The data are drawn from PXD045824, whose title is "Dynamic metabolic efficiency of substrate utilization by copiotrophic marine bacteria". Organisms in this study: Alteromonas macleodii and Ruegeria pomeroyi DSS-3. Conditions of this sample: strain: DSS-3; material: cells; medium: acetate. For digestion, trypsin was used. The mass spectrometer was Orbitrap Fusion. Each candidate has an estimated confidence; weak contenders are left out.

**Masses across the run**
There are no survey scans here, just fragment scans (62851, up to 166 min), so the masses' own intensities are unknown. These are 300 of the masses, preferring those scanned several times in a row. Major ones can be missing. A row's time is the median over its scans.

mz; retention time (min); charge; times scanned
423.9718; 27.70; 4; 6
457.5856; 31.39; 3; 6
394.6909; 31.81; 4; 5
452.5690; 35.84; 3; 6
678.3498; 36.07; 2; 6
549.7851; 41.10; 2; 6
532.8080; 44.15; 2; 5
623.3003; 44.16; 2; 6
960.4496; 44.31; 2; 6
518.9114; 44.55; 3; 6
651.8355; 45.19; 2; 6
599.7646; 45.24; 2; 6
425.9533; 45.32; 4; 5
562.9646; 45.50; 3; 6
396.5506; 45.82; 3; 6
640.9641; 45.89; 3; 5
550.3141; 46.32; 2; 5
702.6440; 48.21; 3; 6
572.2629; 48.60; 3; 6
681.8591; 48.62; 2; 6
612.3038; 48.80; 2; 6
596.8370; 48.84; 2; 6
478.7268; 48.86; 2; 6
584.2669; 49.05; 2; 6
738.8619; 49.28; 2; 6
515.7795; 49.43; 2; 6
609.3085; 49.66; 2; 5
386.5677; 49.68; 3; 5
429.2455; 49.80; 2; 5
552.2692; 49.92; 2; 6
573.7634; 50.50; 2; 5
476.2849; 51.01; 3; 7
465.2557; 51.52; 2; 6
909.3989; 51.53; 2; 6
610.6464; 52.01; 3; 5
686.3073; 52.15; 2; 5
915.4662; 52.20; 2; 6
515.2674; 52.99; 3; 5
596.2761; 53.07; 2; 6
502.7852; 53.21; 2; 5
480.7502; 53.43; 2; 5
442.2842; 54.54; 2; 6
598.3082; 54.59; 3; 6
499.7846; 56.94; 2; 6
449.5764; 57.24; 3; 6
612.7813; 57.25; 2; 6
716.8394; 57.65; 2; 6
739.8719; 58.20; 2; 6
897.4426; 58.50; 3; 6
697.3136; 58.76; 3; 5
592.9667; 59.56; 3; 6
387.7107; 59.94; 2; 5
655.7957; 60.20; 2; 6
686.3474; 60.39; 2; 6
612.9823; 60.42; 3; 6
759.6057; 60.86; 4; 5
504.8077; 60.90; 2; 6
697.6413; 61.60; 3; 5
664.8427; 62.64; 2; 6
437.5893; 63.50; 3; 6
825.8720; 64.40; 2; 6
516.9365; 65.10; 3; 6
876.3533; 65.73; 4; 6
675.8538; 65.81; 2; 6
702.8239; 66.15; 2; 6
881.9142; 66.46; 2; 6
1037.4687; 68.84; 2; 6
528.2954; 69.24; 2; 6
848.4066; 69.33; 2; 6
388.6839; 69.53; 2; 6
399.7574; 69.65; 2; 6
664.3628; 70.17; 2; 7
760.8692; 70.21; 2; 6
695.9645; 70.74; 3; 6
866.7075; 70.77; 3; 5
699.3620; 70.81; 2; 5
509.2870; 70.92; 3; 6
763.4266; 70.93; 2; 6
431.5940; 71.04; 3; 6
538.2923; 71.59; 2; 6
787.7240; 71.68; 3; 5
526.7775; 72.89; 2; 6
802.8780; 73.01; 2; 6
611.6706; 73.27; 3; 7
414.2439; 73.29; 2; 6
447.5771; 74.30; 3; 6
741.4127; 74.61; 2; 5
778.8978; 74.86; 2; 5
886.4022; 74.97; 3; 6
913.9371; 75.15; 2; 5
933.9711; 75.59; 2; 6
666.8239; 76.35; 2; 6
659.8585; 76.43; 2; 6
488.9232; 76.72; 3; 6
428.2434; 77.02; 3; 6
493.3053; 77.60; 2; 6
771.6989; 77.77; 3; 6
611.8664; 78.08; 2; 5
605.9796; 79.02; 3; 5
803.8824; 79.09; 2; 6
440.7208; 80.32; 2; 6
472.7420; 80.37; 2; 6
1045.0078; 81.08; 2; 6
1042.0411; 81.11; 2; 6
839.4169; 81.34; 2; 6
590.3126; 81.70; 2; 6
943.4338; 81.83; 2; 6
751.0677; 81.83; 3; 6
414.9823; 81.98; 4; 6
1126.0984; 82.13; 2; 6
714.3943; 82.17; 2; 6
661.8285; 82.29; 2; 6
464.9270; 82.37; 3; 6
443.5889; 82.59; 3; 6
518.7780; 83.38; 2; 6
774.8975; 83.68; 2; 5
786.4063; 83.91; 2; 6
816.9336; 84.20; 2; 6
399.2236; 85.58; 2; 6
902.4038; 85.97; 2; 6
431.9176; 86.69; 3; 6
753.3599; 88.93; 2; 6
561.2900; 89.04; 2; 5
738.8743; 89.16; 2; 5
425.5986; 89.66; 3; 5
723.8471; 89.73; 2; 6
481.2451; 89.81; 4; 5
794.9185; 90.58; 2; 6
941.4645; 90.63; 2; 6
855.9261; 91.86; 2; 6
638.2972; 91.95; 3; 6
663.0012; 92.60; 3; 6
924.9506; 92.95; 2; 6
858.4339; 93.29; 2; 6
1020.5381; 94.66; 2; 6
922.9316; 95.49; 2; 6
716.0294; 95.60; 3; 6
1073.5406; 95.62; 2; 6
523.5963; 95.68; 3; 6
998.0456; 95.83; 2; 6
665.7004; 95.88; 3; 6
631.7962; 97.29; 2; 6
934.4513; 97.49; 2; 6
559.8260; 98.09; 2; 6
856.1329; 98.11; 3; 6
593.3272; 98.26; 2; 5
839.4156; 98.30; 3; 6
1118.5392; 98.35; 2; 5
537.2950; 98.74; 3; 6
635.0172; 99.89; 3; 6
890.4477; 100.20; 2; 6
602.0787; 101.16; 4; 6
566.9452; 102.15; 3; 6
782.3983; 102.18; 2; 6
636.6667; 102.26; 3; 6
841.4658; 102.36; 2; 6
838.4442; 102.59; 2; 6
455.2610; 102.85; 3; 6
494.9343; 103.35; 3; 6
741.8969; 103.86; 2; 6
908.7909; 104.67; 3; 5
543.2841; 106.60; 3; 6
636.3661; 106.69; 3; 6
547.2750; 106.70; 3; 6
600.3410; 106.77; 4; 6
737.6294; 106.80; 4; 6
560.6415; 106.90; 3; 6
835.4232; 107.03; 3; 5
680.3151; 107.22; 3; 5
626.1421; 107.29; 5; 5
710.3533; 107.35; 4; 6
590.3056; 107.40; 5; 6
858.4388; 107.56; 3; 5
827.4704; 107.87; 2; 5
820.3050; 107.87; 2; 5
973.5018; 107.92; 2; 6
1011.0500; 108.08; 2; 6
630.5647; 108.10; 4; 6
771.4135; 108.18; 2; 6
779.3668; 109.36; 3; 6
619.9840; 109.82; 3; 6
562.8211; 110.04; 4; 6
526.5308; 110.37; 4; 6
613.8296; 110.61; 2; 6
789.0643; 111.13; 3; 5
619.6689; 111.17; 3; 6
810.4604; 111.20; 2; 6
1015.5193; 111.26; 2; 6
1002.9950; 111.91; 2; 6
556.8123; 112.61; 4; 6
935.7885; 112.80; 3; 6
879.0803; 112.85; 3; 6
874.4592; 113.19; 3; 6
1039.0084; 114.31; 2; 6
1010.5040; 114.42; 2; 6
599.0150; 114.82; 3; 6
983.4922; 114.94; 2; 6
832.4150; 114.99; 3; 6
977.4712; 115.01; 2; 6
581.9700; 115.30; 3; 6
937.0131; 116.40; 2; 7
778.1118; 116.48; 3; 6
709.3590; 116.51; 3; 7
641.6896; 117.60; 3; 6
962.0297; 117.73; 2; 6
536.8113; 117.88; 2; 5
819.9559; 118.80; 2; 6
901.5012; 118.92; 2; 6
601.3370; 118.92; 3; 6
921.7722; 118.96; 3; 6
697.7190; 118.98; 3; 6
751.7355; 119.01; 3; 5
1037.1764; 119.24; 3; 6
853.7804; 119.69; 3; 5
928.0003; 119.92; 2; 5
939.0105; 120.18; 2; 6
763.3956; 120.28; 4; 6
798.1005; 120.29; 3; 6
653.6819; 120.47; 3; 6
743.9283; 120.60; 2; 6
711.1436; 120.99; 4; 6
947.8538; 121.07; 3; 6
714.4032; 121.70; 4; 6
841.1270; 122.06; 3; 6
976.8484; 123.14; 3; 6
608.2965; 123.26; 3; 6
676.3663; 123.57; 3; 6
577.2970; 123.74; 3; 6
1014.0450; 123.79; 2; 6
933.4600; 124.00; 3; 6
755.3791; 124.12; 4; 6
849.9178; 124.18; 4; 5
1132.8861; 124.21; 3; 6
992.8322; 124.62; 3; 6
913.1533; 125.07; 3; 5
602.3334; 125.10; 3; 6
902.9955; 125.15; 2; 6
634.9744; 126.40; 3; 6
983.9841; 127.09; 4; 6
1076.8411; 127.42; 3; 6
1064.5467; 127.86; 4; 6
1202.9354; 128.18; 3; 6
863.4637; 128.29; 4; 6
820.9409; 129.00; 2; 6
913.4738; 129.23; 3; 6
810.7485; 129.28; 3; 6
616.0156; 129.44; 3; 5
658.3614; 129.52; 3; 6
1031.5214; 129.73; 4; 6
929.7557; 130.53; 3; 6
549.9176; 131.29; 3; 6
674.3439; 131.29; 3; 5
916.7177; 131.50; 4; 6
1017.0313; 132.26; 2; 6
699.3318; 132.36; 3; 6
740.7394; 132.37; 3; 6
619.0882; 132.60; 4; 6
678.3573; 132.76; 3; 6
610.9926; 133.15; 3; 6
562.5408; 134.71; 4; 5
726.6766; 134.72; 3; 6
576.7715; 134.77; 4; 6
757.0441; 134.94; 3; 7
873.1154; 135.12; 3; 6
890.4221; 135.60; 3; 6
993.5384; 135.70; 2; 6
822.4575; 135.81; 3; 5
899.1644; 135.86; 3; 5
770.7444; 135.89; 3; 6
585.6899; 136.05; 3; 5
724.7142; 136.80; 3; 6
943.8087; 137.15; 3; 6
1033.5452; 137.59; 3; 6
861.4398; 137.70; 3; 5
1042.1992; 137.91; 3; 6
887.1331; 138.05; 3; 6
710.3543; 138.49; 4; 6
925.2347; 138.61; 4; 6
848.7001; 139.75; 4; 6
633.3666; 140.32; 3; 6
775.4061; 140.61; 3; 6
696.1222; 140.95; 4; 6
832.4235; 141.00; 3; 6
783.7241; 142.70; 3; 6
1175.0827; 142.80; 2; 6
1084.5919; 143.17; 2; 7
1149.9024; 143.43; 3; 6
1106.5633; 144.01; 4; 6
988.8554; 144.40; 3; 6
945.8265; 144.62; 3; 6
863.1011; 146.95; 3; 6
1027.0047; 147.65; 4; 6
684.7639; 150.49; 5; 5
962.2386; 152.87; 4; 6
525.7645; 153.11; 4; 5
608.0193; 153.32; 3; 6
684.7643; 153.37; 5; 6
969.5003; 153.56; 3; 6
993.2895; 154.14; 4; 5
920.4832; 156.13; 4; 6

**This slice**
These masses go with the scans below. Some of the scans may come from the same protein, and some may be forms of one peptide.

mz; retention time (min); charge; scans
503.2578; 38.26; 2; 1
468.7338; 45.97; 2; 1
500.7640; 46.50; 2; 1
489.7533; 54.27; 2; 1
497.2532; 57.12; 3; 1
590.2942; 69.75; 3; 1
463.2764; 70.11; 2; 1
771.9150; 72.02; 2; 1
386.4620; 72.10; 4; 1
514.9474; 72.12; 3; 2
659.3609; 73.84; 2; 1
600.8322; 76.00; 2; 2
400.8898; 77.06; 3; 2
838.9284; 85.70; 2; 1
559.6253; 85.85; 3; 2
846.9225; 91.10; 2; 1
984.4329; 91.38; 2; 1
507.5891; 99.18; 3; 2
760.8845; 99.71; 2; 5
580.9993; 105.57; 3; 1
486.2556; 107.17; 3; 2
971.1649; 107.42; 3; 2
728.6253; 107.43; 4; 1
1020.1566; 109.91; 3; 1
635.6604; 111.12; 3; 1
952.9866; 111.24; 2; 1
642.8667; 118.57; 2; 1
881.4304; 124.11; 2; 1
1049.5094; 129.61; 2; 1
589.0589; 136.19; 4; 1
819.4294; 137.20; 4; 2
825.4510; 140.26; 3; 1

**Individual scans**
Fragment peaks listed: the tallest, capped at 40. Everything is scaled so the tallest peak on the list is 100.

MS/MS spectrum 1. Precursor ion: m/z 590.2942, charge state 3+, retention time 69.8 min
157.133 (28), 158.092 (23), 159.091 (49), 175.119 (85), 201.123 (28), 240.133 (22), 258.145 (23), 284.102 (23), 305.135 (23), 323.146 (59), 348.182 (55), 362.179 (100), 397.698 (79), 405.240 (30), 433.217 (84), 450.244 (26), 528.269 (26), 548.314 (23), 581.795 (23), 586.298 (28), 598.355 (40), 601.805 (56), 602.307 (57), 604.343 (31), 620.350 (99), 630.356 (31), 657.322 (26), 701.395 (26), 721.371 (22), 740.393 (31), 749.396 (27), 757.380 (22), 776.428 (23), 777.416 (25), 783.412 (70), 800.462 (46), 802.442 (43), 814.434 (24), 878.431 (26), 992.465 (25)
Candidates, best first:
- ANHLEPGAGHYGIFAGR via the M+2 peak	0.90
From: Polyhydroxyalkanoate depolymerase, intracellular (phaZ, Q5LTW9)
Fragment ions: 158.092 [a2+], 175.119 [y1+], 305.135 [b3-H2O+], 323.146 [b3+], 433.217 [y4-NH3+], 450.244 [y4+], 601.805 [y12++], 602.307 [y12++ M+1], 620.350 [y6+], 657.322 [y13-H2O++], 783.412 [y7+]

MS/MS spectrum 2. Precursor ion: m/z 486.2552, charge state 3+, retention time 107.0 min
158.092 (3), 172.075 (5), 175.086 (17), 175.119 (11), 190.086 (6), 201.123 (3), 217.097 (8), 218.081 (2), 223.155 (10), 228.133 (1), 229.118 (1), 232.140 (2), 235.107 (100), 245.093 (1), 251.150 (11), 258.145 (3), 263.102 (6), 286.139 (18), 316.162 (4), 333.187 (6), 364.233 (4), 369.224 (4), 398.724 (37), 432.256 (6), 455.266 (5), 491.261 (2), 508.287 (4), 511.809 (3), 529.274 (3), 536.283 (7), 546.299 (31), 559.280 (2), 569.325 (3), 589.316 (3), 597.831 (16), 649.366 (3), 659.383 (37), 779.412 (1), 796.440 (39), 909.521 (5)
Candidates, best first:
- DFGDLIHINVTGR	0.99
From: Polyhydroxyalkanoate depolymerase, intracellular (phaZ, Q5LTW9)
Fragment ions: 158.092 [y1-NH3+], 175.119 [y1+], 201.123 [internal VT], 223.155 [internal IH-CO], 228.133 [internal IN], 229.118 [internal DL], 232.140 [y2+], 235.107 [a2+], 245.093 [b2-H2O+], 251.150 [internal IH], 258.145 [internal VTG], 263.102 [b2+], 286.139 [internal GDL], 316.162 [y3-NH3+], 333.187 [y3+], 364.233 [internal LIH], 398.724 [y7++], 432.256 [y4+], 455.266 [y8++], 511.809 [y9++], 529.274 [y5-NH3+], 546.299 [y5+], 569.325 [y10++], 589.316 [y11-NH3++], 597.831 [y11++], 659.383 [y6+], 779.412 [y7-NH3+], 796.440 [y7+], 909.521 [y8+]

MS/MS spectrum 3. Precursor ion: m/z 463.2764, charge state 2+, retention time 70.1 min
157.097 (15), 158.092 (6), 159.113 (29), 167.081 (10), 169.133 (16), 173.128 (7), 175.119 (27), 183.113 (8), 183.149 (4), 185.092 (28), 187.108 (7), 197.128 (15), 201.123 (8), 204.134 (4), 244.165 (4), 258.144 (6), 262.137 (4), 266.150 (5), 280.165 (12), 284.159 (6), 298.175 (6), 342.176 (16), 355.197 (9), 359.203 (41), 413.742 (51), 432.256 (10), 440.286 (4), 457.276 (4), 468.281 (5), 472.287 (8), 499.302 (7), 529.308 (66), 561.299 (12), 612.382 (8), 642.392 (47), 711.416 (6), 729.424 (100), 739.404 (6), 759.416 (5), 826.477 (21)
Candidates, best first:
- VPSLGIPSR	0.99
From: Oxidoreductase, FAD-binding protein (SPO0567, Q5LVX8)
Fragment ions: 157.097 [internal PS-CO], 158.092 [y1-NH3+], 167.081 [internal PS-H2O], 169.133 [a2+], 173.128 [internal SL-CO], 175.119 [y1+], 183.113 [internal SL-H2O], 185.092 [internal PS], 197.128 [b2+], 201.123 [internal SL], 258.144 [internal SLG], 266.150 [b3-H2O+], 280.165 [internal PSL-H2O], 284.159 [b3+], 298.175 [internal PSL], 342.176 [y3-NH3+], 355.197 [internal PSLG], 359.203 [y3+], 413.742 [y8++], 468.281 [internal PSLGI], 472.287 [y4+], 529.308 [y5+], 642.392 [y6+], 711.416 [y7-H2O+], 729.424 [y7+], 826.477 [y8+]

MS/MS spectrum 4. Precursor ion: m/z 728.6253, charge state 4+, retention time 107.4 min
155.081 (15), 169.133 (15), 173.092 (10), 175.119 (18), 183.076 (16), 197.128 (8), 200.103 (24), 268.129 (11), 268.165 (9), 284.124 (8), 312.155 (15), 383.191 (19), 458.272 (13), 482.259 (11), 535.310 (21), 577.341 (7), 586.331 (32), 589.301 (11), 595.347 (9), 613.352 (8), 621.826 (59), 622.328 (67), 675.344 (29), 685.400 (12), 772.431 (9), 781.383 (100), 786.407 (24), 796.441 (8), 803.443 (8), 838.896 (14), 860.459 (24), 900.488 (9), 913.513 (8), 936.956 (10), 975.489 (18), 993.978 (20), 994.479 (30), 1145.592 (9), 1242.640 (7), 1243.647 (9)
Candidates, best first:
- AQPSTLTLIGGPVDPDATPTEVTDFGRR	0.90
From: Polyhydroxyalkanoate depolymerase, intracellular (phaZ, Q5LTW9)
Fragment ions: 175.119 [y1+], 183.076 [b2-NH3+], 200.103 [b2+], 284.124 [internal PDA], 312.155 [internal PVD], 535.310 [y4+], 589.301 [y10++], 613.352 [internal PSTLTL], 675.344 [y12++], 781.383 [y14++], 838.896 [y15++], 936.956 [y17++], 993.978 [y19++], 994.479 [y19++ M+1]
Apparently also in the isolation window: APFDGVVLSGDLDQSVGAPVSR, 3+, precursor 729.37. Ions: 458.272 [y4+], 586.331 [y6+], 685.400 [y7+], 772.431 [y8+], 900.488 [y9+]

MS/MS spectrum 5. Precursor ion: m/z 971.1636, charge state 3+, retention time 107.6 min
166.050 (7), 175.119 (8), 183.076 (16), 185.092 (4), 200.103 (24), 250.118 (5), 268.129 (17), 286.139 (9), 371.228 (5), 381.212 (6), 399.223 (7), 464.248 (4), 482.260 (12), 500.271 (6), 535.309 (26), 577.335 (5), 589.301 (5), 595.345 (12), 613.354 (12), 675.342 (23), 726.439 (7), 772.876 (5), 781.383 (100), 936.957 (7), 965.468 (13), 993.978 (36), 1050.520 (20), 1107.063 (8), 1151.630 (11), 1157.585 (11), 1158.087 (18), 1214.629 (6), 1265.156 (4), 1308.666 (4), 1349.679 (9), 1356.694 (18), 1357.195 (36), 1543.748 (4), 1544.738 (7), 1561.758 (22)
Same neutral mass as scan 4, in a different charge state and at about the same time. The peaks in common include that scan's b2+, y1+, y4+, y10++, y12++, y14++, y17++ and y19++.
Candidates, best first:
- AQPSTLTLIGGPVDPDATPTEVTDFGRR	0.90
From: Polyhydroxyalkanoate depolymerase, intracellular (phaZ, Q5LTW9)
Fragment ions: 175.119 [y1+], 183.076 [b2-NH3+], 185.092 [internal PS], 200.103 [b2+], 268.129 [internal PST-H2O], 286.139 [internal PST], 399.223 [internal PSTL], 500.271 [internal PSTLT], 535.309 [y4+], 589.301 [y10++], 613.354 [internal PSTLTL], 675.342 [y12++], 772.876 [y14-NH3++], 781.383 [y14++], 936.957 [y17++], 965.468 [y18++], 993.978 [y19++], 1050.520 [y20++], 1107.063 [y21++], 1157.585 [y22++], 1158.087 [y22++ M+1], 1349.679 [y12+], 1356.694 [y26++], 1357.195 [y26++ M+1], 1543.748 [y14-H2O+], 1544.738 [y14-NH3+], 1561.758 [y14+]

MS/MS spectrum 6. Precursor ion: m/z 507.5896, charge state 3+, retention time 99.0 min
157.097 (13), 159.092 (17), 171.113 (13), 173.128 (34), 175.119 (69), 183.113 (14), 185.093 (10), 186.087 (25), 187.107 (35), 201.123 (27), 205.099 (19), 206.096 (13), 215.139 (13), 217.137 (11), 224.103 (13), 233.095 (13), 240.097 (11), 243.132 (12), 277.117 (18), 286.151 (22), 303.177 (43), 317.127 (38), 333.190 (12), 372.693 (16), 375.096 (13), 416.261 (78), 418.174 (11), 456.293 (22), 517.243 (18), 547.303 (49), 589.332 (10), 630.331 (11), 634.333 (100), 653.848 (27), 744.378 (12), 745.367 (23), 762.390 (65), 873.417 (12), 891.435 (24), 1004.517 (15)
Candidates, best first:
- VTMGQLEQSMIQR	0.99
From: Polyhydroxyalkanoate depolymerase, intracellular (phaZ, Q5LTW9)
Fragment ions: 173.128 [a2+], 175.119 [y1+], 183.113 [b2-H2O+], 186.087 [internal GQ], 201.123 [b2+], 205.099 [internal TM-CO], 215.139 [internal LE-CO], 233.095 [internal TM], 243.132 [internal LE], 286.151 [y2-NH3+], 303.177 [y2+], 317.127 [internal MGQ], 372.693 [y6-H2O++], 416.261 [y3+], 418.174 [internal TMGQ], 517.243 [b5+], 547.303 [y4+], 630.331 [b6+], 634.333 [y5+], 744.378 [y6-H2O+], 745.367 [y6-NH3+], 762.390 [y6+], 873.417 [y7-H2O+], 891.435 [y7+], 1004.517 [y8+]

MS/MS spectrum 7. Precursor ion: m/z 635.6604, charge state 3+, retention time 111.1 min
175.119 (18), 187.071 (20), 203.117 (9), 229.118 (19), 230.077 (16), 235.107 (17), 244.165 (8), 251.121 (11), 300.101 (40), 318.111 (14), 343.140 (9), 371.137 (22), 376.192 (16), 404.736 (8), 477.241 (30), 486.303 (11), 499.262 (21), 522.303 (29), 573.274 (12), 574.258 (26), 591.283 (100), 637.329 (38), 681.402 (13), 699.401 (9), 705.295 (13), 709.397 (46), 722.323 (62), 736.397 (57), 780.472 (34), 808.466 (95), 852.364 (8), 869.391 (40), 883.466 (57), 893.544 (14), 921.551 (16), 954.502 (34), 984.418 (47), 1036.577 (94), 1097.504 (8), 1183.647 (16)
Candidates, best first:
- DNIRPLVIDFMNTNSR	0.99
From: Polyhydroxyalkanoate depolymerase, intracellular (phaZ, Q5LTW9)
Fragment ions: 175.119 [y1+], 229.118 [internal ID], 230.077 [b2+], 376.192 [y3+], 404.736 [b7++], 477.241 [y4+], 499.262 [b4+], 573.274 [y5-H2O+], 574.258 [y5-NH3+], 591.283 [y5+], 681.402 [a6+], 705.295 [y6-NH3+], 709.397 [b6+], 722.323 [y6+], 780.472 [a7+], 808.466 [b7+], 852.364 [y7-NH3+], 869.391 [y7+], 921.551 [b8+], 984.418 [y8+], 1036.577 [b9+], 1097.504 [y9+], 1183.647 [b10+]
Apparently also in the isolation window: EGMAFVDTVFR, 2+, precursor 636.31. Ions: 187.071 [b2+], 318.111 [b3+], 522.303 [y4+], 637.329 [y5+], 736.397 [y6+], 883.466 [y7+], 954.502 [y8+]

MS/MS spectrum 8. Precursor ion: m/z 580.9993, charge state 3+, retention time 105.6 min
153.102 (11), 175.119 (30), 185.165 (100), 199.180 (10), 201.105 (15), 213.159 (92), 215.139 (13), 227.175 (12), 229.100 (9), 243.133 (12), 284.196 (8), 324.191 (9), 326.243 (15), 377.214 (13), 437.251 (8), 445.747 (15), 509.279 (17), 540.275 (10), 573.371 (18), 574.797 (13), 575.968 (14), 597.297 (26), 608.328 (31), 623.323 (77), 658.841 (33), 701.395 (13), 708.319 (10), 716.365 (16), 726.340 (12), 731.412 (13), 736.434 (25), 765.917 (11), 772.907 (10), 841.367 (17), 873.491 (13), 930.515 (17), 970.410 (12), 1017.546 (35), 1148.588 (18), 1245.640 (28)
Candidates, best first:
- VLLVAPMSGHYATLLR	0.99
From: Polyhydroxyalkanoate depolymerase, intracellular (phaZ, Q5LTW9)
Fragment ions: 175.119 [y1+], 185.165 [a2+], 199.180 [internal LL-CO], 201.105 [internal PM-CO], 213.159 [b2+], 215.139 [internal TL], 227.175 [internal LL], 229.100 [internal PM], 284.196 [internal LVA], 326.243 [b3+], 437.251 [y7++], 509.279 [y9++], 573.371 [y5+], 574.797 [y10++], 623.323 [y11++], 658.841 [y12++], 736.434 [y6+], 873.491 [y7+], 930.515 [y8+], 1017.546 [y9+], 1148.588 [y10+], 1245.640 [y11+]

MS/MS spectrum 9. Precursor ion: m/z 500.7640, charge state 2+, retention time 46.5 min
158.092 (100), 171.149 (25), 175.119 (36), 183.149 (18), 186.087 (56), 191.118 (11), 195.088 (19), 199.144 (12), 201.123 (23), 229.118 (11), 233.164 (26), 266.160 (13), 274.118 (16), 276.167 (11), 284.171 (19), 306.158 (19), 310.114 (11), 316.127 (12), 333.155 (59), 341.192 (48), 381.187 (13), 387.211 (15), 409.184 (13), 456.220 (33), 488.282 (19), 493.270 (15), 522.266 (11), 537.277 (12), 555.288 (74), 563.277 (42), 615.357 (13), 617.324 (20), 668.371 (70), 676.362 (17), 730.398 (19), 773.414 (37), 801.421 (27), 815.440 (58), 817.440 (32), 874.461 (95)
Candidates, best first:
- NAFIVDGHK	0.99
From: Polyhydroxyalkanoate depolymerase, intracellular (phaZ, Q5LTW9)
Fragment ions: 158.092 [a2+], 186.087 [b2+], 195.088 [internal GH], 266.160 [y2-H2O+], 284.171 [y2+], 310.114 [internal DGH], 316.127 [b3-NH3+], 333.155 [b3+], 341.192 [y3+], 409.184 [internal VDGH], 456.220 [y4+], 537.277 [y5-H2O+], 555.288 [y5+], 668.371 [y6+], 815.440 [y7+]

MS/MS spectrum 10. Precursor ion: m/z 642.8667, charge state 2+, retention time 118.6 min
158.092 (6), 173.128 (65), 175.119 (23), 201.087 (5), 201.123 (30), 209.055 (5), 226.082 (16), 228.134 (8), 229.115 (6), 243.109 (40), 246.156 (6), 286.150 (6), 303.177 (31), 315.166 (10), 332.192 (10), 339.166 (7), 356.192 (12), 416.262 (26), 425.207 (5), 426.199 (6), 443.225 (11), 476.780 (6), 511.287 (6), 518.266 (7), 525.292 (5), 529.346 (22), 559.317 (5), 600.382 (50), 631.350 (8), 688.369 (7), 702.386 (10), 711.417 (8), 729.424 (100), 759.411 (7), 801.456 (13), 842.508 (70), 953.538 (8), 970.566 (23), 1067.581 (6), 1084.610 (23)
Candidates, best first:
- SLNQLEALLGAR	0.99
From: Nitroreductase family protein (SPO2991, Q5LP59)
Fragment ions: 158.092 [y1-NH3+], 173.128 [a2+], 175.119 [y1+], 201.087 [internal EA], 201.123 [b2+], 228.134 [internal LN], 243.109 [internal NQ], 246.156 [y2+], 286.150 [y3-NH3+], 303.177 [y3+], 315.166 [b3+], 356.192 [internal LNQ], 416.262 [y4+], 426.199 [b4-NH3+], 443.225 [b4+], 476.780 [y9-H2O++], 529.346 [y5+], 600.382 [y6+], 711.417 [y7-H2O+], 729.424 [y7+], 842.508 [y8+], 953.538 [y9-NH3+], 970.566 [y9+], 1067.581 [y10-NH3+], 1084.610 [y10+]

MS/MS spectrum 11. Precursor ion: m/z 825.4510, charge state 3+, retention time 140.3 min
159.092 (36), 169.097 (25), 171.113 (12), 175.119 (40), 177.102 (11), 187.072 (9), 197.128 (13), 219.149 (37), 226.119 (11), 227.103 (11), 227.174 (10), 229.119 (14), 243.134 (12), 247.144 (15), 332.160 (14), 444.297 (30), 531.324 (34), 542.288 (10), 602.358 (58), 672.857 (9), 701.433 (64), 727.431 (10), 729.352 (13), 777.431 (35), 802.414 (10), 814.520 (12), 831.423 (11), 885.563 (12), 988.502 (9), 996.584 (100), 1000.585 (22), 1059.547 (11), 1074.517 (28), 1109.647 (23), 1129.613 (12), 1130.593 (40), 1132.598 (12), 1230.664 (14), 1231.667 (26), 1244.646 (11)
Candidates, best first: none found
A peptide near this m/z would explain some peaks: FVEAGKLDGAAAITEDALVASGLVR, 3+, precursor 825.12. Ions: 175.119 [y1+], 247.144 [b2+], 444.297 [y4+], 531.324 [y5+], 602.358 [y6+], 701.433 [y7+], 814.520 [y8+], 1000.585 [y10+], 1059.547 [b11+], 1230.664 [y12+]

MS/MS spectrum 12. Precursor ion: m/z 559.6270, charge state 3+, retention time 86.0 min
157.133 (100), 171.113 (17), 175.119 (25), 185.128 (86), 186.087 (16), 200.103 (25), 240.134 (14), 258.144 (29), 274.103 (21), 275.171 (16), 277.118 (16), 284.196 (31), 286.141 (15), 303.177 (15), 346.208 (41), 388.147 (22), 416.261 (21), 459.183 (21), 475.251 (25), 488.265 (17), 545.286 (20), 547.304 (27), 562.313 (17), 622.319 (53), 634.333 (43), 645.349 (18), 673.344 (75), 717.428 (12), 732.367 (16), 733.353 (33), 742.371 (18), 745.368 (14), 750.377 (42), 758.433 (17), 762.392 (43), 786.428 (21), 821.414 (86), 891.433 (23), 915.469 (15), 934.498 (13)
Compared with scan 6, this peptide measures about 156.11 Da heavier. The peaks in common include that scan's y1+, y2+, y3+, y4+, y5+, y6+ and y7+. Shifted by that mass: scan 6's b5+ to 673.344 (b6+ here), b6+ to 786.428 (b7+ here).
Candidates, best first:
- RVTMGQLEQSMIQR	0.90
From: Polyhydroxyalkanoate depolymerase, intracellular (phaZ, Q5LTW9)
Fragment ions: 175.119 [y1+], 303.177 [y2+], 416.261 [y3+], 488.265 [b4+], 545.286 [b5+], 547.304 [y4+], 634.333 [y5+], 645.349 [a6+], 673.344 [b6+], 745.368 [y6-NH3+], 758.433 [a7+], 762.392 [y6+], 786.428 [b7+], 891.433 [y7+], 915.469 [b8+]
Apparently also in the isolation window: ALVASDANIAQFEAQK, 3+, precursor 559.29. Ions: 185.128 [b2+], 275.171 [y2+], 284.196 [b3+], 346.208 [y3+], 475.251 [y4+], 622.319 [y5+], 742.371 [b8+], 750.377 [y6+], 821.414 [y7+], 934.498 [y8+]

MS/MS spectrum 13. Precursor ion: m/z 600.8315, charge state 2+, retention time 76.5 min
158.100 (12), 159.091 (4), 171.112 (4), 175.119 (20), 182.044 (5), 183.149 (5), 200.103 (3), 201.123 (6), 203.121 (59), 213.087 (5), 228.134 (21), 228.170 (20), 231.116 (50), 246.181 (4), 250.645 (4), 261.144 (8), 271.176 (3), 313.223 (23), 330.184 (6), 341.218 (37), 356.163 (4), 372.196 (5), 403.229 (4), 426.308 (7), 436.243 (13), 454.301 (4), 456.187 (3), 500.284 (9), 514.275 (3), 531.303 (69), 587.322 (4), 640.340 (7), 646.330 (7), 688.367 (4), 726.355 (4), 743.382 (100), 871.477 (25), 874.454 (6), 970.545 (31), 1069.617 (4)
Candidates, best first:
- MVVKPDWGIR	0.99
From: Polyhydroxyalkanoate depolymerase, intracellular (phaZ, Q5LTW9)
Fragment ions: 159.091 [imm. W], 171.112 [internal GI], 175.119 [y1+], 203.121 [a2+], 213.087 [internal PD], 228.170 [internal VK], 231.116 [b2+], 271.176 [y2-NH3+], 330.184 [b3+], 372.196 [y6++], 436.243 [y7++], 456.187 [internal PDWG], 514.275 [y4-NH3+], 531.303 [y4+], 646.330 [y5+], 726.355 [y6-NH3+], 743.382 [y6+], 871.477 [y7+], 970.545 [y8+], 1069.617 [y9+]

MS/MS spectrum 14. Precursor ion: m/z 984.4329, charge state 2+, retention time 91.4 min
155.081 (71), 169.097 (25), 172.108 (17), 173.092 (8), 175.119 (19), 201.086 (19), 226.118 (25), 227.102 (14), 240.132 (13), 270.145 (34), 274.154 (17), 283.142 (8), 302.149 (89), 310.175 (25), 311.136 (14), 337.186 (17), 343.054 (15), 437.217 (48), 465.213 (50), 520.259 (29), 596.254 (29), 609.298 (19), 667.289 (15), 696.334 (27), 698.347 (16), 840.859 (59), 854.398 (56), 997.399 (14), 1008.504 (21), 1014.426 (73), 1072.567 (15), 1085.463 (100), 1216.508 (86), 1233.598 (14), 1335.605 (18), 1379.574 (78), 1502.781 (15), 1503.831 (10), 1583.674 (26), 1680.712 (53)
Candidates, best first:
- SSLPGFYMAC[Carbamidomethyl]GTSGNQYK	0.99
From: Oxidoreductase, FAD-binding protein (SPO0567, Q5LVX8)
Fragment ions: 155.081 [internal PG], 270.145 [b3-H2O+], 283.142 [internal FY-CO], 302.149 [internal PGF], 310.175 [y2+], 311.136 [internal FY], 465.213 [internal PGFY], 596.254 [internal PGFYM], 609.298 [y5+], 667.289 [internal PGFYMA], 696.334 [y6+], 840.859 [y15++], 854.398 [y8+], 997.399 [y9-NH3+], 1014.426 [y9+], 1085.463 [y10+], 1216.508 [y11+], 1379.574 [y12+], 1583.674 [y14+], 1680.712 [y15+]

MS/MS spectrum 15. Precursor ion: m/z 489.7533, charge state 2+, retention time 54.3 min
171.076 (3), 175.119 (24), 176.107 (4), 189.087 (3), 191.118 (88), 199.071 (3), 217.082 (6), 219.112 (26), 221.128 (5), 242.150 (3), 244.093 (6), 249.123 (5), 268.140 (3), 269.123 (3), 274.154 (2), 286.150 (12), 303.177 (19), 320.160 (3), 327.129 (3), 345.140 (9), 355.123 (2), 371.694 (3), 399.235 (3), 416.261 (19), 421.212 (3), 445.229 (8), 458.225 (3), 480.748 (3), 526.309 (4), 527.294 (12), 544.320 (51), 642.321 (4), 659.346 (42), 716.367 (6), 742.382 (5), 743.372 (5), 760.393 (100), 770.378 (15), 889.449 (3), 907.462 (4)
Candidates, best first:
- AFTDQIQR	0.99
From: Polyhydroxyalkanoate depolymerase, intracellular (phaZ, Q5LTW9)
Fragment ions: 175.119 [y1+], 189.087 [internal TD-CO], 191.118 [a2+], 199.071 [internal TD-H2O], 217.082 [internal TD], 219.112 [b2+], 221.128 [internal FT-CO], 242.150 [internal QI], 244.093 [internal DQ], 249.123 [internal FT], 286.150 [y2-NH3+], 303.177 [y2+], 320.160 [b3+], 327.129 [internal TDQ-H2O], 345.140 [internal TDQ], 371.694 [y6-H2O++], 399.235 [y3-NH3+], 416.261 [y3+], 445.229 [y7-H2O++], 458.225 [internal TDQI], 480.748 [p-H2O++], 526.309 [y4-H2O+], 527.294 [y4-NH3+], 544.320 [y4+], 642.321 [y5-NH3+], 659.346 [y5+], 742.382 [y6-H2O+], 743.372 [y6-NH3+], 760.393 [y6+], 889.449 [y7-H2O+], 907.462 [y7+]

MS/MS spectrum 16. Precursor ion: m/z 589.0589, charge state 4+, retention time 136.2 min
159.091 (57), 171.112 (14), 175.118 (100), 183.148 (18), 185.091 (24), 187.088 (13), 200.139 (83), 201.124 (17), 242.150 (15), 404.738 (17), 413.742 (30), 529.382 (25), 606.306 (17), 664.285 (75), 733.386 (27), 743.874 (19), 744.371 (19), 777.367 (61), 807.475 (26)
Candidates, best first: no reliable match

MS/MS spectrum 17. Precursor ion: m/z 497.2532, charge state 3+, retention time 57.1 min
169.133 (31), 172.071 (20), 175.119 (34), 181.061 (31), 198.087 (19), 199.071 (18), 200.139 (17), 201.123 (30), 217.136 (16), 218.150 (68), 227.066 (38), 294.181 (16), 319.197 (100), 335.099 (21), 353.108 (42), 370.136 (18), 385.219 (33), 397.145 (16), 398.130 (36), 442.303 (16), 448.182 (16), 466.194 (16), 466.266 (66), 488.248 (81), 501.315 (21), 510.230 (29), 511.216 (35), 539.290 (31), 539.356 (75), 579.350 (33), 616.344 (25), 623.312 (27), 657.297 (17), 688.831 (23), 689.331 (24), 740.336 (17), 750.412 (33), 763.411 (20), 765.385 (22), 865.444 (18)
Candidates, best first:
- LMERNETDVLNR	0.90
From: Adenylate/guanylate cyclase/hydrolase, alpha/beta fold family (SPO3024, Q5LP28)
Fragment ions: 175.119 [y1+], 217.136 [a2+], 385.219 [y3-NH3+], 501.315 [y4+], 616.344 [y5+], 623.312 [y10++], 688.831 [y11++], 689.331 [y11++ M+1]
Apparently also in the isolation window: DLRPGPEGQPPVVK, 3+, precursor 496.94. Ions: 442.303 [y4+], 539.290 [b5+], 539.356 [y5+], 765.385 [b7+]

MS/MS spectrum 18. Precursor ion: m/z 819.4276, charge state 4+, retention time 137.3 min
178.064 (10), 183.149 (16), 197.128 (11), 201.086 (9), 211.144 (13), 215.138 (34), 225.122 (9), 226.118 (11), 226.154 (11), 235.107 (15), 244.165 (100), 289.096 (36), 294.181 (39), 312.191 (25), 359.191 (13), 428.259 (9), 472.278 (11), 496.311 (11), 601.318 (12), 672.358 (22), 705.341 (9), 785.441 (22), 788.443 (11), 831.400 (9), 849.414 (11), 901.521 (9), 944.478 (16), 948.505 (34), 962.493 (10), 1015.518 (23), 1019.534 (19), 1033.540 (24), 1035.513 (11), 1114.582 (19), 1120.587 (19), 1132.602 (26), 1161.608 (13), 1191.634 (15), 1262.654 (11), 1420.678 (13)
Candidates, best first:
- ELGPDTHVIAVC[Carbamidomethyl]QPAPLTLAATAYLAELDPK	0.99
From: Polyhydroxyalkanoate depolymerase, intracellular (phaZ, Q5LTW9)
Fragment ions: 183.149 [internal PL-CO], 201.086 [internal AE], 211.144 [internal PL], 215.138 [a2+], 225.122 [b2-H2O+], 226.118 [internal QP], 226.154 [y2-H2O+], 235.107 [internal AY], 244.165 [y2+], 289.096 [internal C[Carbamidomethyl]Q], 294.181 [internal PLT-H2O], 312.191 [internal PLT], 359.191 [y3+], 472.278 [y4+], 496.311 [internal PLTLA], 601.318 [y5+], 672.358 [y6+], 785.441 [y7+], 831.400 [b8-H2O+], 849.414 [b8+], 944.478 [b9-H2O+], 948.505 [y8+], 962.493 [b9+], 1015.518 [b10-H2O+], 1019.534 [y9+], 1033.540 [b10+], 1114.582 [b11-H2O+], 1120.587 [y10+], 1132.602 [b11+], 1191.634 [y11+], 1262.654 [y12+], 1420.678 [b13+]

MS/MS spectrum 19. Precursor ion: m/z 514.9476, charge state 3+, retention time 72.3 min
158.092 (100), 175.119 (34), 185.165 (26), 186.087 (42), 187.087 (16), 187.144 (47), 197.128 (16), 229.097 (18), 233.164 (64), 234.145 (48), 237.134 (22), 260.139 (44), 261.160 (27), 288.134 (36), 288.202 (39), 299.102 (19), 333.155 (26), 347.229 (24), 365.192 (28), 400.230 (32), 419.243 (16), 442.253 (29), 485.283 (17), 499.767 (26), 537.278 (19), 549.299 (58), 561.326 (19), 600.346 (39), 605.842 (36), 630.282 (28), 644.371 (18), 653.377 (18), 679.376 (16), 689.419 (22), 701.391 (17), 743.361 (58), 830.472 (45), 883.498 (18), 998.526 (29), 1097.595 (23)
Relative to scan 9, the neutral mass is about 542.31 Da heavier. Recurring here: scan 9's b2+ and b3+. Moved by the same mass: that scan's y3+ to 883.498 (y8+ here), y4+ to 998.526 (y9+ here), y5+ to 1097.595 (y10+ here).
Candidates, best first:
- NAFIVDGHKVDISK	0.99
From: Polyhydroxyalkanoate depolymerase, intracellular (phaZ, Q5LTW9)
Fragment ions: 158.092 [a2+], 186.087 [b2+], 233.164 [internal FI-CO], 234.145 [y2+], 261.160 [internal FI], 333.155 [b3+], 347.229 [y3+], 442.253 [y8++], 499.767 [y9++], 549.299 [y10++], 561.326 [y5+], 605.842 [y11++], 679.376 [y12++], 689.419 [y6+], 883.498 [y8+], 998.526 [y9+], 1097.595 [y10+]

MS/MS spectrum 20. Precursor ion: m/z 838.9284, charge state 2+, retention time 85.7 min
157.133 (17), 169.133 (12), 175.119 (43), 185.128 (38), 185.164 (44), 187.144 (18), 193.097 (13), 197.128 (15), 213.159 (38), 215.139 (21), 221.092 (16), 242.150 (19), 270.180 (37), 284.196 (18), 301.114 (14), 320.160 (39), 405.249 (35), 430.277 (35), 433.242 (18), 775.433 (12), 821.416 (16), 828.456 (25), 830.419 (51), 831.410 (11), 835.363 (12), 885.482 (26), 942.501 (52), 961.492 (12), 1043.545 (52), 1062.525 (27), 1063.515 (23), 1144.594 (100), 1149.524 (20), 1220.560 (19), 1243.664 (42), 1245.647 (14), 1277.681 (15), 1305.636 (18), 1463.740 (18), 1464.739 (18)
Candidates, best first:
- RVTMGQLEQSMIQR	0.60
- ITIQASGGLSDEDIEK via the M+1 peak	0.10
- other	0.30
The evidence is split between these peptides.
From: Polyhydroxyalkanoate depolymerase, intracellular (phaZ, Q5LTW9), if the peptide is right
Fragment ions, taking the likeliest candidate: 175.119 [y1+], 830.419 [p-NH3++], 1043.545 [b9+]
Apparently also in the isolation window: LVGYVTTGGPVSDAALR, 2+, precursor 838.45. Ions: 213.159 [b2+], 270.180 [b3+], 430.277 [y4+], 433.242 [b4+], 828.456 [y8+], 885.482 [y9+], 942.501 [y10+], 1144.594 [y12+], 1243.664 [y13+], 1463.740 [y15+]

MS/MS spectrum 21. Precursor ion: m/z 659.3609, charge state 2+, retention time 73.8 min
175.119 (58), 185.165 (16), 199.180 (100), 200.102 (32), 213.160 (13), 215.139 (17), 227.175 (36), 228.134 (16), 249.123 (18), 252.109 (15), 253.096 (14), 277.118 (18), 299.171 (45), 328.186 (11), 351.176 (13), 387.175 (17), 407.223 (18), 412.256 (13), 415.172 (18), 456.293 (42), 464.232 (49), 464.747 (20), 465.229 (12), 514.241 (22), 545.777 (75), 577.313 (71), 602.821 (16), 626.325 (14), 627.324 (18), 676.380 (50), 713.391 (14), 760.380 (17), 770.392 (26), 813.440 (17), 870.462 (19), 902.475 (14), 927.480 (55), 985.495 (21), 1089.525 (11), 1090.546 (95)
Candidates, best first: unassigned

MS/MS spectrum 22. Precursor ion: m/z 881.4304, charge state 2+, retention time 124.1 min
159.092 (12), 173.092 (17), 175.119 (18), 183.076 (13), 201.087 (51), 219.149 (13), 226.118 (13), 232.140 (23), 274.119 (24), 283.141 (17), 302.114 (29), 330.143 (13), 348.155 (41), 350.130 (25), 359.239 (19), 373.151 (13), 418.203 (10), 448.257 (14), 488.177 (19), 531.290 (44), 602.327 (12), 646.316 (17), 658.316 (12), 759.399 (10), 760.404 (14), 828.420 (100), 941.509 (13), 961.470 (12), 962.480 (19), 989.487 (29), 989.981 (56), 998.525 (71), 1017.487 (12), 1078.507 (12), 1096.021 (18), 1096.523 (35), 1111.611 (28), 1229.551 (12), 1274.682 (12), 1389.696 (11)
Candidates, best first:
- DWADYLGLPEGADLAR	0.90
From: Oxidoreductase, FAD-binding protein (SPO0567, Q5LVX8)
Fragment ions: 159.092 [imm. W], 175.119 [y1+], 274.119 [a2+], 302.114 [b2+], 359.239 [y3+], 373.151 [b3+], 488.177 [b4+], 602.327 [y6+], 828.420 [y8+], 941.509 [y9+], 998.525 [y10+], 1111.611 [y11+], 1274.682 [y12+], 1389.696 [y13+]

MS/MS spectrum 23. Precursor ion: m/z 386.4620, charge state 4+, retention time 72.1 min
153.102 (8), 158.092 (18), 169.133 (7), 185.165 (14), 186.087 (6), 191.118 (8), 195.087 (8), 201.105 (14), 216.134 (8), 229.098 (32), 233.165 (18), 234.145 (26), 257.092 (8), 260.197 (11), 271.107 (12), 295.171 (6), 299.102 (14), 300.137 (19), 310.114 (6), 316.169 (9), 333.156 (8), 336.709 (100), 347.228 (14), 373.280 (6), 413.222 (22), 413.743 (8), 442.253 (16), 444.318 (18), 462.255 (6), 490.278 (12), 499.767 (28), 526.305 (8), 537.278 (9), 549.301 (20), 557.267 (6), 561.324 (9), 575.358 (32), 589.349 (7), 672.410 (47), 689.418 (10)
The same neutral mass as scan 19, at another charge and at about the same time. Recurring here: that scan's b3+, y2+, y3+, y5+, y6+, y8++, y9++ and y10++.
Candidates, best first:
- NAFIVDGHKVDISK	0.99
From: Polyhydroxyalkanoate depolymerase, intracellular (phaZ, Q5LTW9)
Fragment ions: 158.092 [a2+], 186.087 [b2+], 216.134 [y2-H2O+], 234.145 [y2+], 295.171 [y8+++], 310.114 [internal DGH], 333.156 [b3+], 347.228 [y3+], 413.743 [y7++], 442.253 [y8++], 462.255 [y4+], 499.767 [y9++], 549.301 [y10++], 561.324 [y5+], 689.418 [y6+]
Apparently also in the isolation window: VPMALLK, 2+, precursor 386.24. Ions: 260.197 [y2+], 373.280 [y3+], 444.318 [y4+], 575.358 [y5+], 672.410 [y6+]

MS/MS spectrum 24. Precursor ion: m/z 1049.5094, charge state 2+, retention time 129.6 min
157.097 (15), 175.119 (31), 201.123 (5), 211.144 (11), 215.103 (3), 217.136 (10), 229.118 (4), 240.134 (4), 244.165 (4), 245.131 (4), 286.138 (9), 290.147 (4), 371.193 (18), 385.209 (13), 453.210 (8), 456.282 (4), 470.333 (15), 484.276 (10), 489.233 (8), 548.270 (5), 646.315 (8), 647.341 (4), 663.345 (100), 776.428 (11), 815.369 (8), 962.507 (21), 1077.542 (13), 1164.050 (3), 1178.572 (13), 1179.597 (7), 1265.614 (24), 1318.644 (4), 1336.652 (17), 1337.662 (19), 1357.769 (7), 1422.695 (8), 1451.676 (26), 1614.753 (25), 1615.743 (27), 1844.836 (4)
Candidates, best first:
- GVVDLYDASTDWIPIYDR	0.99
From: Oxidoreductase, FAD-binding protein (SPO0567, Q5LVX8)
Fragment ions: 157.097 [b2+], 175.119 [y1+], 201.123 [internal DL-CO], 211.144 [internal IP], 215.103 [internal VD], 229.118 [internal DL], 290.147 [y2+], 371.193 [b4+], 453.210 [y3+], 456.282 [a5+], 484.276 [b5+], 489.233 [internal PIYD], 646.315 [y5-NH3+], 647.341 [b6+], 663.345 [y5+], 776.428 [y6+], 962.507 [y7+], 1077.542 [y8+], 1178.572 [y9+], 1265.614 [y10+], 1318.644 [y11-H2O+], 1336.652 [y11+], 1337.662 [y11+ M+1], 1451.676 [y12+], 1614.753 [y13+], 1615.743 [y13+ M+1]

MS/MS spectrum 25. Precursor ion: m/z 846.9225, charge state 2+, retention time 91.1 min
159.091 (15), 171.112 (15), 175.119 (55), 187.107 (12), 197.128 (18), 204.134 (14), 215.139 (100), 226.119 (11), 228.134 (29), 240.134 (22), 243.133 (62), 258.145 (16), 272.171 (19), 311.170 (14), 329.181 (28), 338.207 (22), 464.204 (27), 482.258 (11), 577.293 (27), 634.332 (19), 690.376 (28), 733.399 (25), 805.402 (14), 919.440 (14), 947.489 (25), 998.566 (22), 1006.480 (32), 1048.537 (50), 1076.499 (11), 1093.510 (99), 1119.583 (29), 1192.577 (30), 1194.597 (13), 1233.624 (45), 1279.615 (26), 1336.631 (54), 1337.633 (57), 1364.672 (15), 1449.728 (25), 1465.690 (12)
Candidates, best first:
- INTMNATVDVSGFAPR	0.99
From: Adenylate/guanylate cyclase/hydrolase, alpha/beta fold family (SPO3024, Q5LP28)
Fragment ions: 175.119 [y1+], 228.134 [b2+], 272.171 [y2+], 311.170 [b3-H2O+], 329.181 [b3+], 634.332 [y6+], 733.399 [y7+], 947.489 [y9+], 1048.537 [y10+], 1119.583 [y11+], 1233.624 [y12+], 1364.672 [y13+], 1465.690 [y14+]
Apparently also in the isolation window: EILGSVSSNDILSSDR, 2+, precursor 846.43. Ions: 243.133 [b2+], 577.293 [y5+], 690.376 [y6+], 805.402 [y7+], 919.440 [y8+], 1006.480 [y9+], 1093.510 [y10+], 1192.577 [y11+], 1279.615 [y12+], 1336.631 [y13+]

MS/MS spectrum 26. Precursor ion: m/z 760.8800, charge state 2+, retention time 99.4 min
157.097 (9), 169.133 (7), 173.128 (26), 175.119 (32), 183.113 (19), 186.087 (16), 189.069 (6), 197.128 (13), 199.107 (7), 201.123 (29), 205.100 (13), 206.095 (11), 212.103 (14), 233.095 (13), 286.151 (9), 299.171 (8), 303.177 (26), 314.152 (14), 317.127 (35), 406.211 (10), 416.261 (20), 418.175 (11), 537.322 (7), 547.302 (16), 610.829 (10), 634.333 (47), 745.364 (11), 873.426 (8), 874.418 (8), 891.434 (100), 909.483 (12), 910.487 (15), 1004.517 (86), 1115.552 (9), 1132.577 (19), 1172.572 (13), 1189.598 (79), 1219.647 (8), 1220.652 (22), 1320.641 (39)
The same neutral mass as scan 6, in a different charge state and at about the same time. Recurring here: scan 6's b2+, y1+, y2+, y3+, y4+, y5+, y7+ and y8+.
Candidates, best first:
- VTMGQLEQSMIQR	0.99
From: Polyhydroxyalkanoate depolymerase, intracellular (phaZ, Q5LTW9)
Fragment ions: 173.128 [a2+], 175.119 [y1+], 183.113 [b2-H2O+], 186.087 [internal GQ], 189.069 [internal MG], 201.123 [b2+], 205.100 [internal TM-CO], 233.095 [internal TM], 286.151 [y2-NH3+], 299.171 [internal GQL], 303.177 [y2+], 314.152 [b3-H2O+], 317.127 [internal MGQ], 416.261 [y3+], 418.175 [internal TMGQ], 547.302 [y4+], 634.333 [y5+], 745.364 [y6-NH3+], 873.426 [y7-H2O+], 891.434 [y7+], 1004.517 [y8+], 1115.552 [y9-NH3+], 1132.577 [y9+], 1172.572 [y10-NH3+], 1189.598 [y10+], 1320.641 [y11+]

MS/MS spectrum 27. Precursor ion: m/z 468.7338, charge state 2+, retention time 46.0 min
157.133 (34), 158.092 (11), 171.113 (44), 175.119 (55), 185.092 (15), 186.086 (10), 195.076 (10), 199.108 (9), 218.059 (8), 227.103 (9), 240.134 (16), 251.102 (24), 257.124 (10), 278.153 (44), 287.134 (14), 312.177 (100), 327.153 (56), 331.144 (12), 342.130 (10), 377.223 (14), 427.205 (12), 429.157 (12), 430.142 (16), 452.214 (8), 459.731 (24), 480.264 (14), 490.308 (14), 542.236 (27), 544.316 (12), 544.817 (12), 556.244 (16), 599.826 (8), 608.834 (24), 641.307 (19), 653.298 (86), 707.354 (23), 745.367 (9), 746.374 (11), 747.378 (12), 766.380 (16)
Candidates, best first:
- QTGC[Carbamidomethyl]LVMK	0.99
From: Oxidoreductase, FAD-binding protein (SPO0567, Q5LVX8)
Fragment ions: 278.153 [y2+], 287.134 [b3+], 331.144 [internal GC[Carbamidomethyl]L], 377.223 [y3+], 429.157 [b4-H2O+], 430.142 [b4-NH3+], 459.731 [p-H2O++], 490.308 [y4+], 542.236 [b5-H2O+], 641.307 [b6-H2O+], 707.354 [y6+]
Apparently also in the isolation window: GILPEDHR, 2+, precursor 468.75. Ions: 171.113 [b2+], 175.119 [y1+], 312.177 [y2+], 427.205 [y3+], 556.244 [y4+], 653.298 [y5+], 766.380 [y6+]

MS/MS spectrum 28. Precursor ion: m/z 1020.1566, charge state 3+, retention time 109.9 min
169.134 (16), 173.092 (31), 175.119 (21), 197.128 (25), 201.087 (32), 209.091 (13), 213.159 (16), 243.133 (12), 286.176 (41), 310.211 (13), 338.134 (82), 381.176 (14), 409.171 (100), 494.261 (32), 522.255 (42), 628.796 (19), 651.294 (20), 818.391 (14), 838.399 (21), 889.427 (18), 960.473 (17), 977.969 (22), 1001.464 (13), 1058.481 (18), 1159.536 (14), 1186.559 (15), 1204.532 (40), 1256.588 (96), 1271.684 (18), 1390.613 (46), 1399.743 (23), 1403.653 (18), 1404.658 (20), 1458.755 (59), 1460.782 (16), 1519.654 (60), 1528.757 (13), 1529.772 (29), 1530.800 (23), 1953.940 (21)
Candidates, best first:
- TALMAEAMTGKPGPDLAFPTGYSGVYQER	0.90
From: Nitroreductase family protein (SPO2991, Q5LP59)
Fragment ions: 173.092 [b2+], 175.119 [y1+], 286.176 [b3+], 409.171 [internal TGYS], 628.796 [y11++], 838.399 [y7+], 1001.464 [y8+], 1058.481 [y9+], 1159.536 [y10+], 1256.588 [y11+], 1403.653 [y12+], 1404.658 [y12+ M+1], 1953.940 [y18+]

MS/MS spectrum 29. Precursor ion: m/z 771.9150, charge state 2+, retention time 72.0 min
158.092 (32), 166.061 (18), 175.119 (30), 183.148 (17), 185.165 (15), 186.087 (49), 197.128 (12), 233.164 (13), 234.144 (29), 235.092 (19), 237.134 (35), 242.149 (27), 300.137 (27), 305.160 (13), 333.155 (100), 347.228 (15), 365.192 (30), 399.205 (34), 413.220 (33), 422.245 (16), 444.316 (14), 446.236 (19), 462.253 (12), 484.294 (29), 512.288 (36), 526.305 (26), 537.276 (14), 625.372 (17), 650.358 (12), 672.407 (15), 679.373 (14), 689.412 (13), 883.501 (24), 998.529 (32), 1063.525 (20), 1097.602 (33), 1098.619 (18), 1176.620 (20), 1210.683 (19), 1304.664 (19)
Same neutral mass as scan 23, at another charge and at about the same time. Shared peaks include scan 23's b2+, b3+, y2+, y3+, y4+ and y6+.
Candidates, best first:
- NAFIVDGHKVDISK	0.99
From: Polyhydroxyalkanoate depolymerase, intracellular (phaZ, Q5LTW9)
Fragment ions: 158.092 [a2+], 186.087 [b2+], 234.144 [y2+], 305.160 [a3+], 333.155 [b3+], 347.228 [y3+], 446.236 [b4+], 462.253 [y4+], 679.373 [y12++], 689.412 [y6+], 883.501 [y8+], 998.529 [y9+], 1097.602 [y10+], 1210.683 [y11+]

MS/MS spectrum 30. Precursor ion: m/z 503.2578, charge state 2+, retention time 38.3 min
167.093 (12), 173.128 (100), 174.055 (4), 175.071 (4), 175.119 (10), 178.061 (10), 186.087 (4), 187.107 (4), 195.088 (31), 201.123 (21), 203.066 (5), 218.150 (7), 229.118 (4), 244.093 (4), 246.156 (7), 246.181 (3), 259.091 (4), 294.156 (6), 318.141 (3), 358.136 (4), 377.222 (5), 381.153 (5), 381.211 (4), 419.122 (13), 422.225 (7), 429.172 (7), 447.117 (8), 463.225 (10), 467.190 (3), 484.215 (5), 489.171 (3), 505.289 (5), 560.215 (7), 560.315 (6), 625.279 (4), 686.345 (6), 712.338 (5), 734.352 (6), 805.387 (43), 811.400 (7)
Candidates, best first:
- TVANDQMVK	0.90
From: Oxidoreductase, FAD-binding protein (SPO0567, Q5LVX8)
Fragment ions: 173.128 [a2+], 186.087 [internal AN], 201.123 [b2+], 244.093 [internal DQ], 246.181 [y2+], 358.136 [internal NDQ], 377.222 [y3+], 429.172 [internal ANDQ], 734.352 [y6+], 805.387 [y7+]

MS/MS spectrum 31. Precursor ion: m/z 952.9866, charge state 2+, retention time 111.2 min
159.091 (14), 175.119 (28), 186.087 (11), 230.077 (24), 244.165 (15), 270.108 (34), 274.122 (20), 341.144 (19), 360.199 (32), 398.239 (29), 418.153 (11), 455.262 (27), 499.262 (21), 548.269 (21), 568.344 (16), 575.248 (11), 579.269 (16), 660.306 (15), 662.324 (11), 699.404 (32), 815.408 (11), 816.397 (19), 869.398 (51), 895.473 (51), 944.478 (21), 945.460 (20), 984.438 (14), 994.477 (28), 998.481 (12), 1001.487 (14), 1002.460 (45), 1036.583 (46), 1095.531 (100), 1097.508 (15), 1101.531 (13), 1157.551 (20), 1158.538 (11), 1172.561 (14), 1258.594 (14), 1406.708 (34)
The same neutral mass as scan 7, at another charge and at about the same time. Shared peaks include scan 7's b2+, b4+, b9+, y1+, y7+ and y9+.
Candidates, best first:
- DNIRPLVIDFMNTNSR	0.90
From: Polyhydroxyalkanoate depolymerase, intracellular (phaZ, Q5LTW9)
Fragment ions: 175.119 [y1+], 230.077 [b2+], 499.262 [b4+], 869.398 [y7+], 895.473 [y15++], 944.478 [p-NH3++], 1036.583 [b9+], 1097.508 [y9+], 1406.708 [y12+]

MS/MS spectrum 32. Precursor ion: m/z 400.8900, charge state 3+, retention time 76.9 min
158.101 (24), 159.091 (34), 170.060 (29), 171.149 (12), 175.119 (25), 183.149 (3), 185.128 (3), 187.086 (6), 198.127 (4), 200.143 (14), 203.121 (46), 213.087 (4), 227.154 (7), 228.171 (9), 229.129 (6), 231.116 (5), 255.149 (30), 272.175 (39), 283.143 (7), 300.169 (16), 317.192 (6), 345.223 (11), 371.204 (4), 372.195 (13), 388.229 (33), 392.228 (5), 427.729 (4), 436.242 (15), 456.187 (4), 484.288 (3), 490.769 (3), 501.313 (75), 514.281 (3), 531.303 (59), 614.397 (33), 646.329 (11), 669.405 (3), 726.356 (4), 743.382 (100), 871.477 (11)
The same neutral mass as scan 13, in a different charge state and at about the same time. Shared peaks include that scan's b2+, y1+, y4+, y5+, y6+, y6++, y7+ and y7++.
Candidates, best first:
- MVVKPDWGIR	0.99
From: Polyhydroxyalkanoate depolymerase, intracellular (phaZ, Q5LTW9)
Fragment ions: 159.091 [imm. W], 175.119 [y1+], 203.121 [a2+], 213.087 [internal PD], 228.171 [internal VK], 231.116 [b2+], 345.223 [y3+], 372.195 [y6++], 427.729 [y7-NH3++], 436.242 [y7++], 456.187 [internal PDWG], 514.281 [y4-NH3+], 531.303 [y4+], 646.329 [y5+], 726.356 [y6-NH3+], 743.382 [y6+], 871.477 [y7+]

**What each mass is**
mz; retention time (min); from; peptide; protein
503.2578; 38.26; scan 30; TVANDQMVK; Oxidoreductase, FAD-binding protein (Q5LVX8)
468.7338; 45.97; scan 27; QTGC[Carbamidomethyl]LVMK; Oxidoreductase, FAD-binding protein (Q5LVX8)
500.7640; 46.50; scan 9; NAFIVDGHK; phaZ
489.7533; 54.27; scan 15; AFTDQIQR; phaZ
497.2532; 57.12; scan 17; LMERNETDVLNR; Adenylate/guanylate cyclase/hydrolase, alpha/beta fold family (Q5LP28)
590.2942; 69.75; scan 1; ANHLEPGAGHYGIFAGR via the M+2 peak; phaZ
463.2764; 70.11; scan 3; VPSLGIPSR; Oxidoreductase, FAD-binding protein (Q5LVX8)
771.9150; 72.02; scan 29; NAFIVDGHKVDISK; phaZ
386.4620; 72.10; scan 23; NAFIVDGHKVDISK; phaZ
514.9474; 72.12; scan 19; NAFIVDGHKVDISK; phaZ
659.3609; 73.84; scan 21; no label; -
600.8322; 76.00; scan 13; MVVKPDWGIR; phaZ
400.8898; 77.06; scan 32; MVVKPDWGIR; phaZ
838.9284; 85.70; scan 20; RVTMGQLEQSMIQR (uncertain); phaZ, if the peptide is right
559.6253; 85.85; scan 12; RVTMGQLEQSMIQR; phaZ
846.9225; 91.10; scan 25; INTMNATVDVSGFAPR; Adenylate/guanylate cyclase/hydrolase, alpha/beta fold family (Q5LP28)
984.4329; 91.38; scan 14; SSLPGFYMAC[Carbamidomethyl]GTSGNQYK; Oxidoreductase, FAD-binding protein (Q5LVX8)
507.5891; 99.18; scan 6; VTMGQLEQSMIQR; phaZ
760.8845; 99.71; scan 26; VTMGQLEQSMIQR; phaZ
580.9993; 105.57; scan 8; VLLVAPMSGHYATLLR; phaZ
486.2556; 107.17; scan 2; DFGDLIHINVTGR; phaZ
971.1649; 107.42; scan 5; AQPSTLTLIGGPVDPDATPTEVTDFGRR; phaZ
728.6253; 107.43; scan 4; AQPSTLTLIGGPVDPDATPTEVTDFGRR; phaZ
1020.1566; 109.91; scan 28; TALMAEAMTGKPGPDLAFPTGYSGVYQER; Nitroreductase family protein (Q5LP59)
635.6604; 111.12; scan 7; DNIRPLVIDFMNTNSR; phaZ
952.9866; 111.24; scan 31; DNIRPLVIDFMNTNSR; phaZ
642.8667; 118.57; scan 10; SLNQLEALLGAR; Nitroreductase family protein (Q5LP59)
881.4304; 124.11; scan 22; DWADYLGLPEGADLAR; Oxidoreductase, FAD-binding protein (Q5LVX8)
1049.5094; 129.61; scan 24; GVVDLYDASTDWIPIYDR; Oxidoreductase, FAD-binding protein (Q5LVX8)
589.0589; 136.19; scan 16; no label; -
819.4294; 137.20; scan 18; ELGPDTHVIAVC[Carbamidomethyl]QPAPLTLAATAYLAELDPK; phaZ
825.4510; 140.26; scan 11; no label; -

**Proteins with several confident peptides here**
- Scans 1, 2, 4, 5, 6, 7, 8, 9, 12, 13, 15, 18, 19, 23, 26, 29, 31 and 32: 12 peptides of Polyhydroxyalkanoate depolymerase, intracellular (phaZ, Q5LTW9). These scans cover residues 58-67, 88-100, 107-122, 167-238, 271-278, 324-337, 375-391 and 395-410 of its 424 residues. Scan 20 may belong here too.
- Scans 3, 14, 22, 24, 27 and 30: 6 peptides of Oxidoreductase, FAD-binding protein (SPO0567, Q5LVX8). These scans cover residues 72-87, 90-106, 329-337 and 340-375 of its 434 residues.
- Scans 10 and 28: 2 peptides of Nitroreductase family protein (SPO2991, Q5LP59). These scans cover residues 2-13 and 63-91 of its 222 residues.
- Scans 17 and 25: 2 peptides of Adenylate/guanylate cyclase/hydrolase, alpha/beta fold family (SPO3024, Q5LP28). These scans cover residues 19-30 and 383-398 of its 465 residues.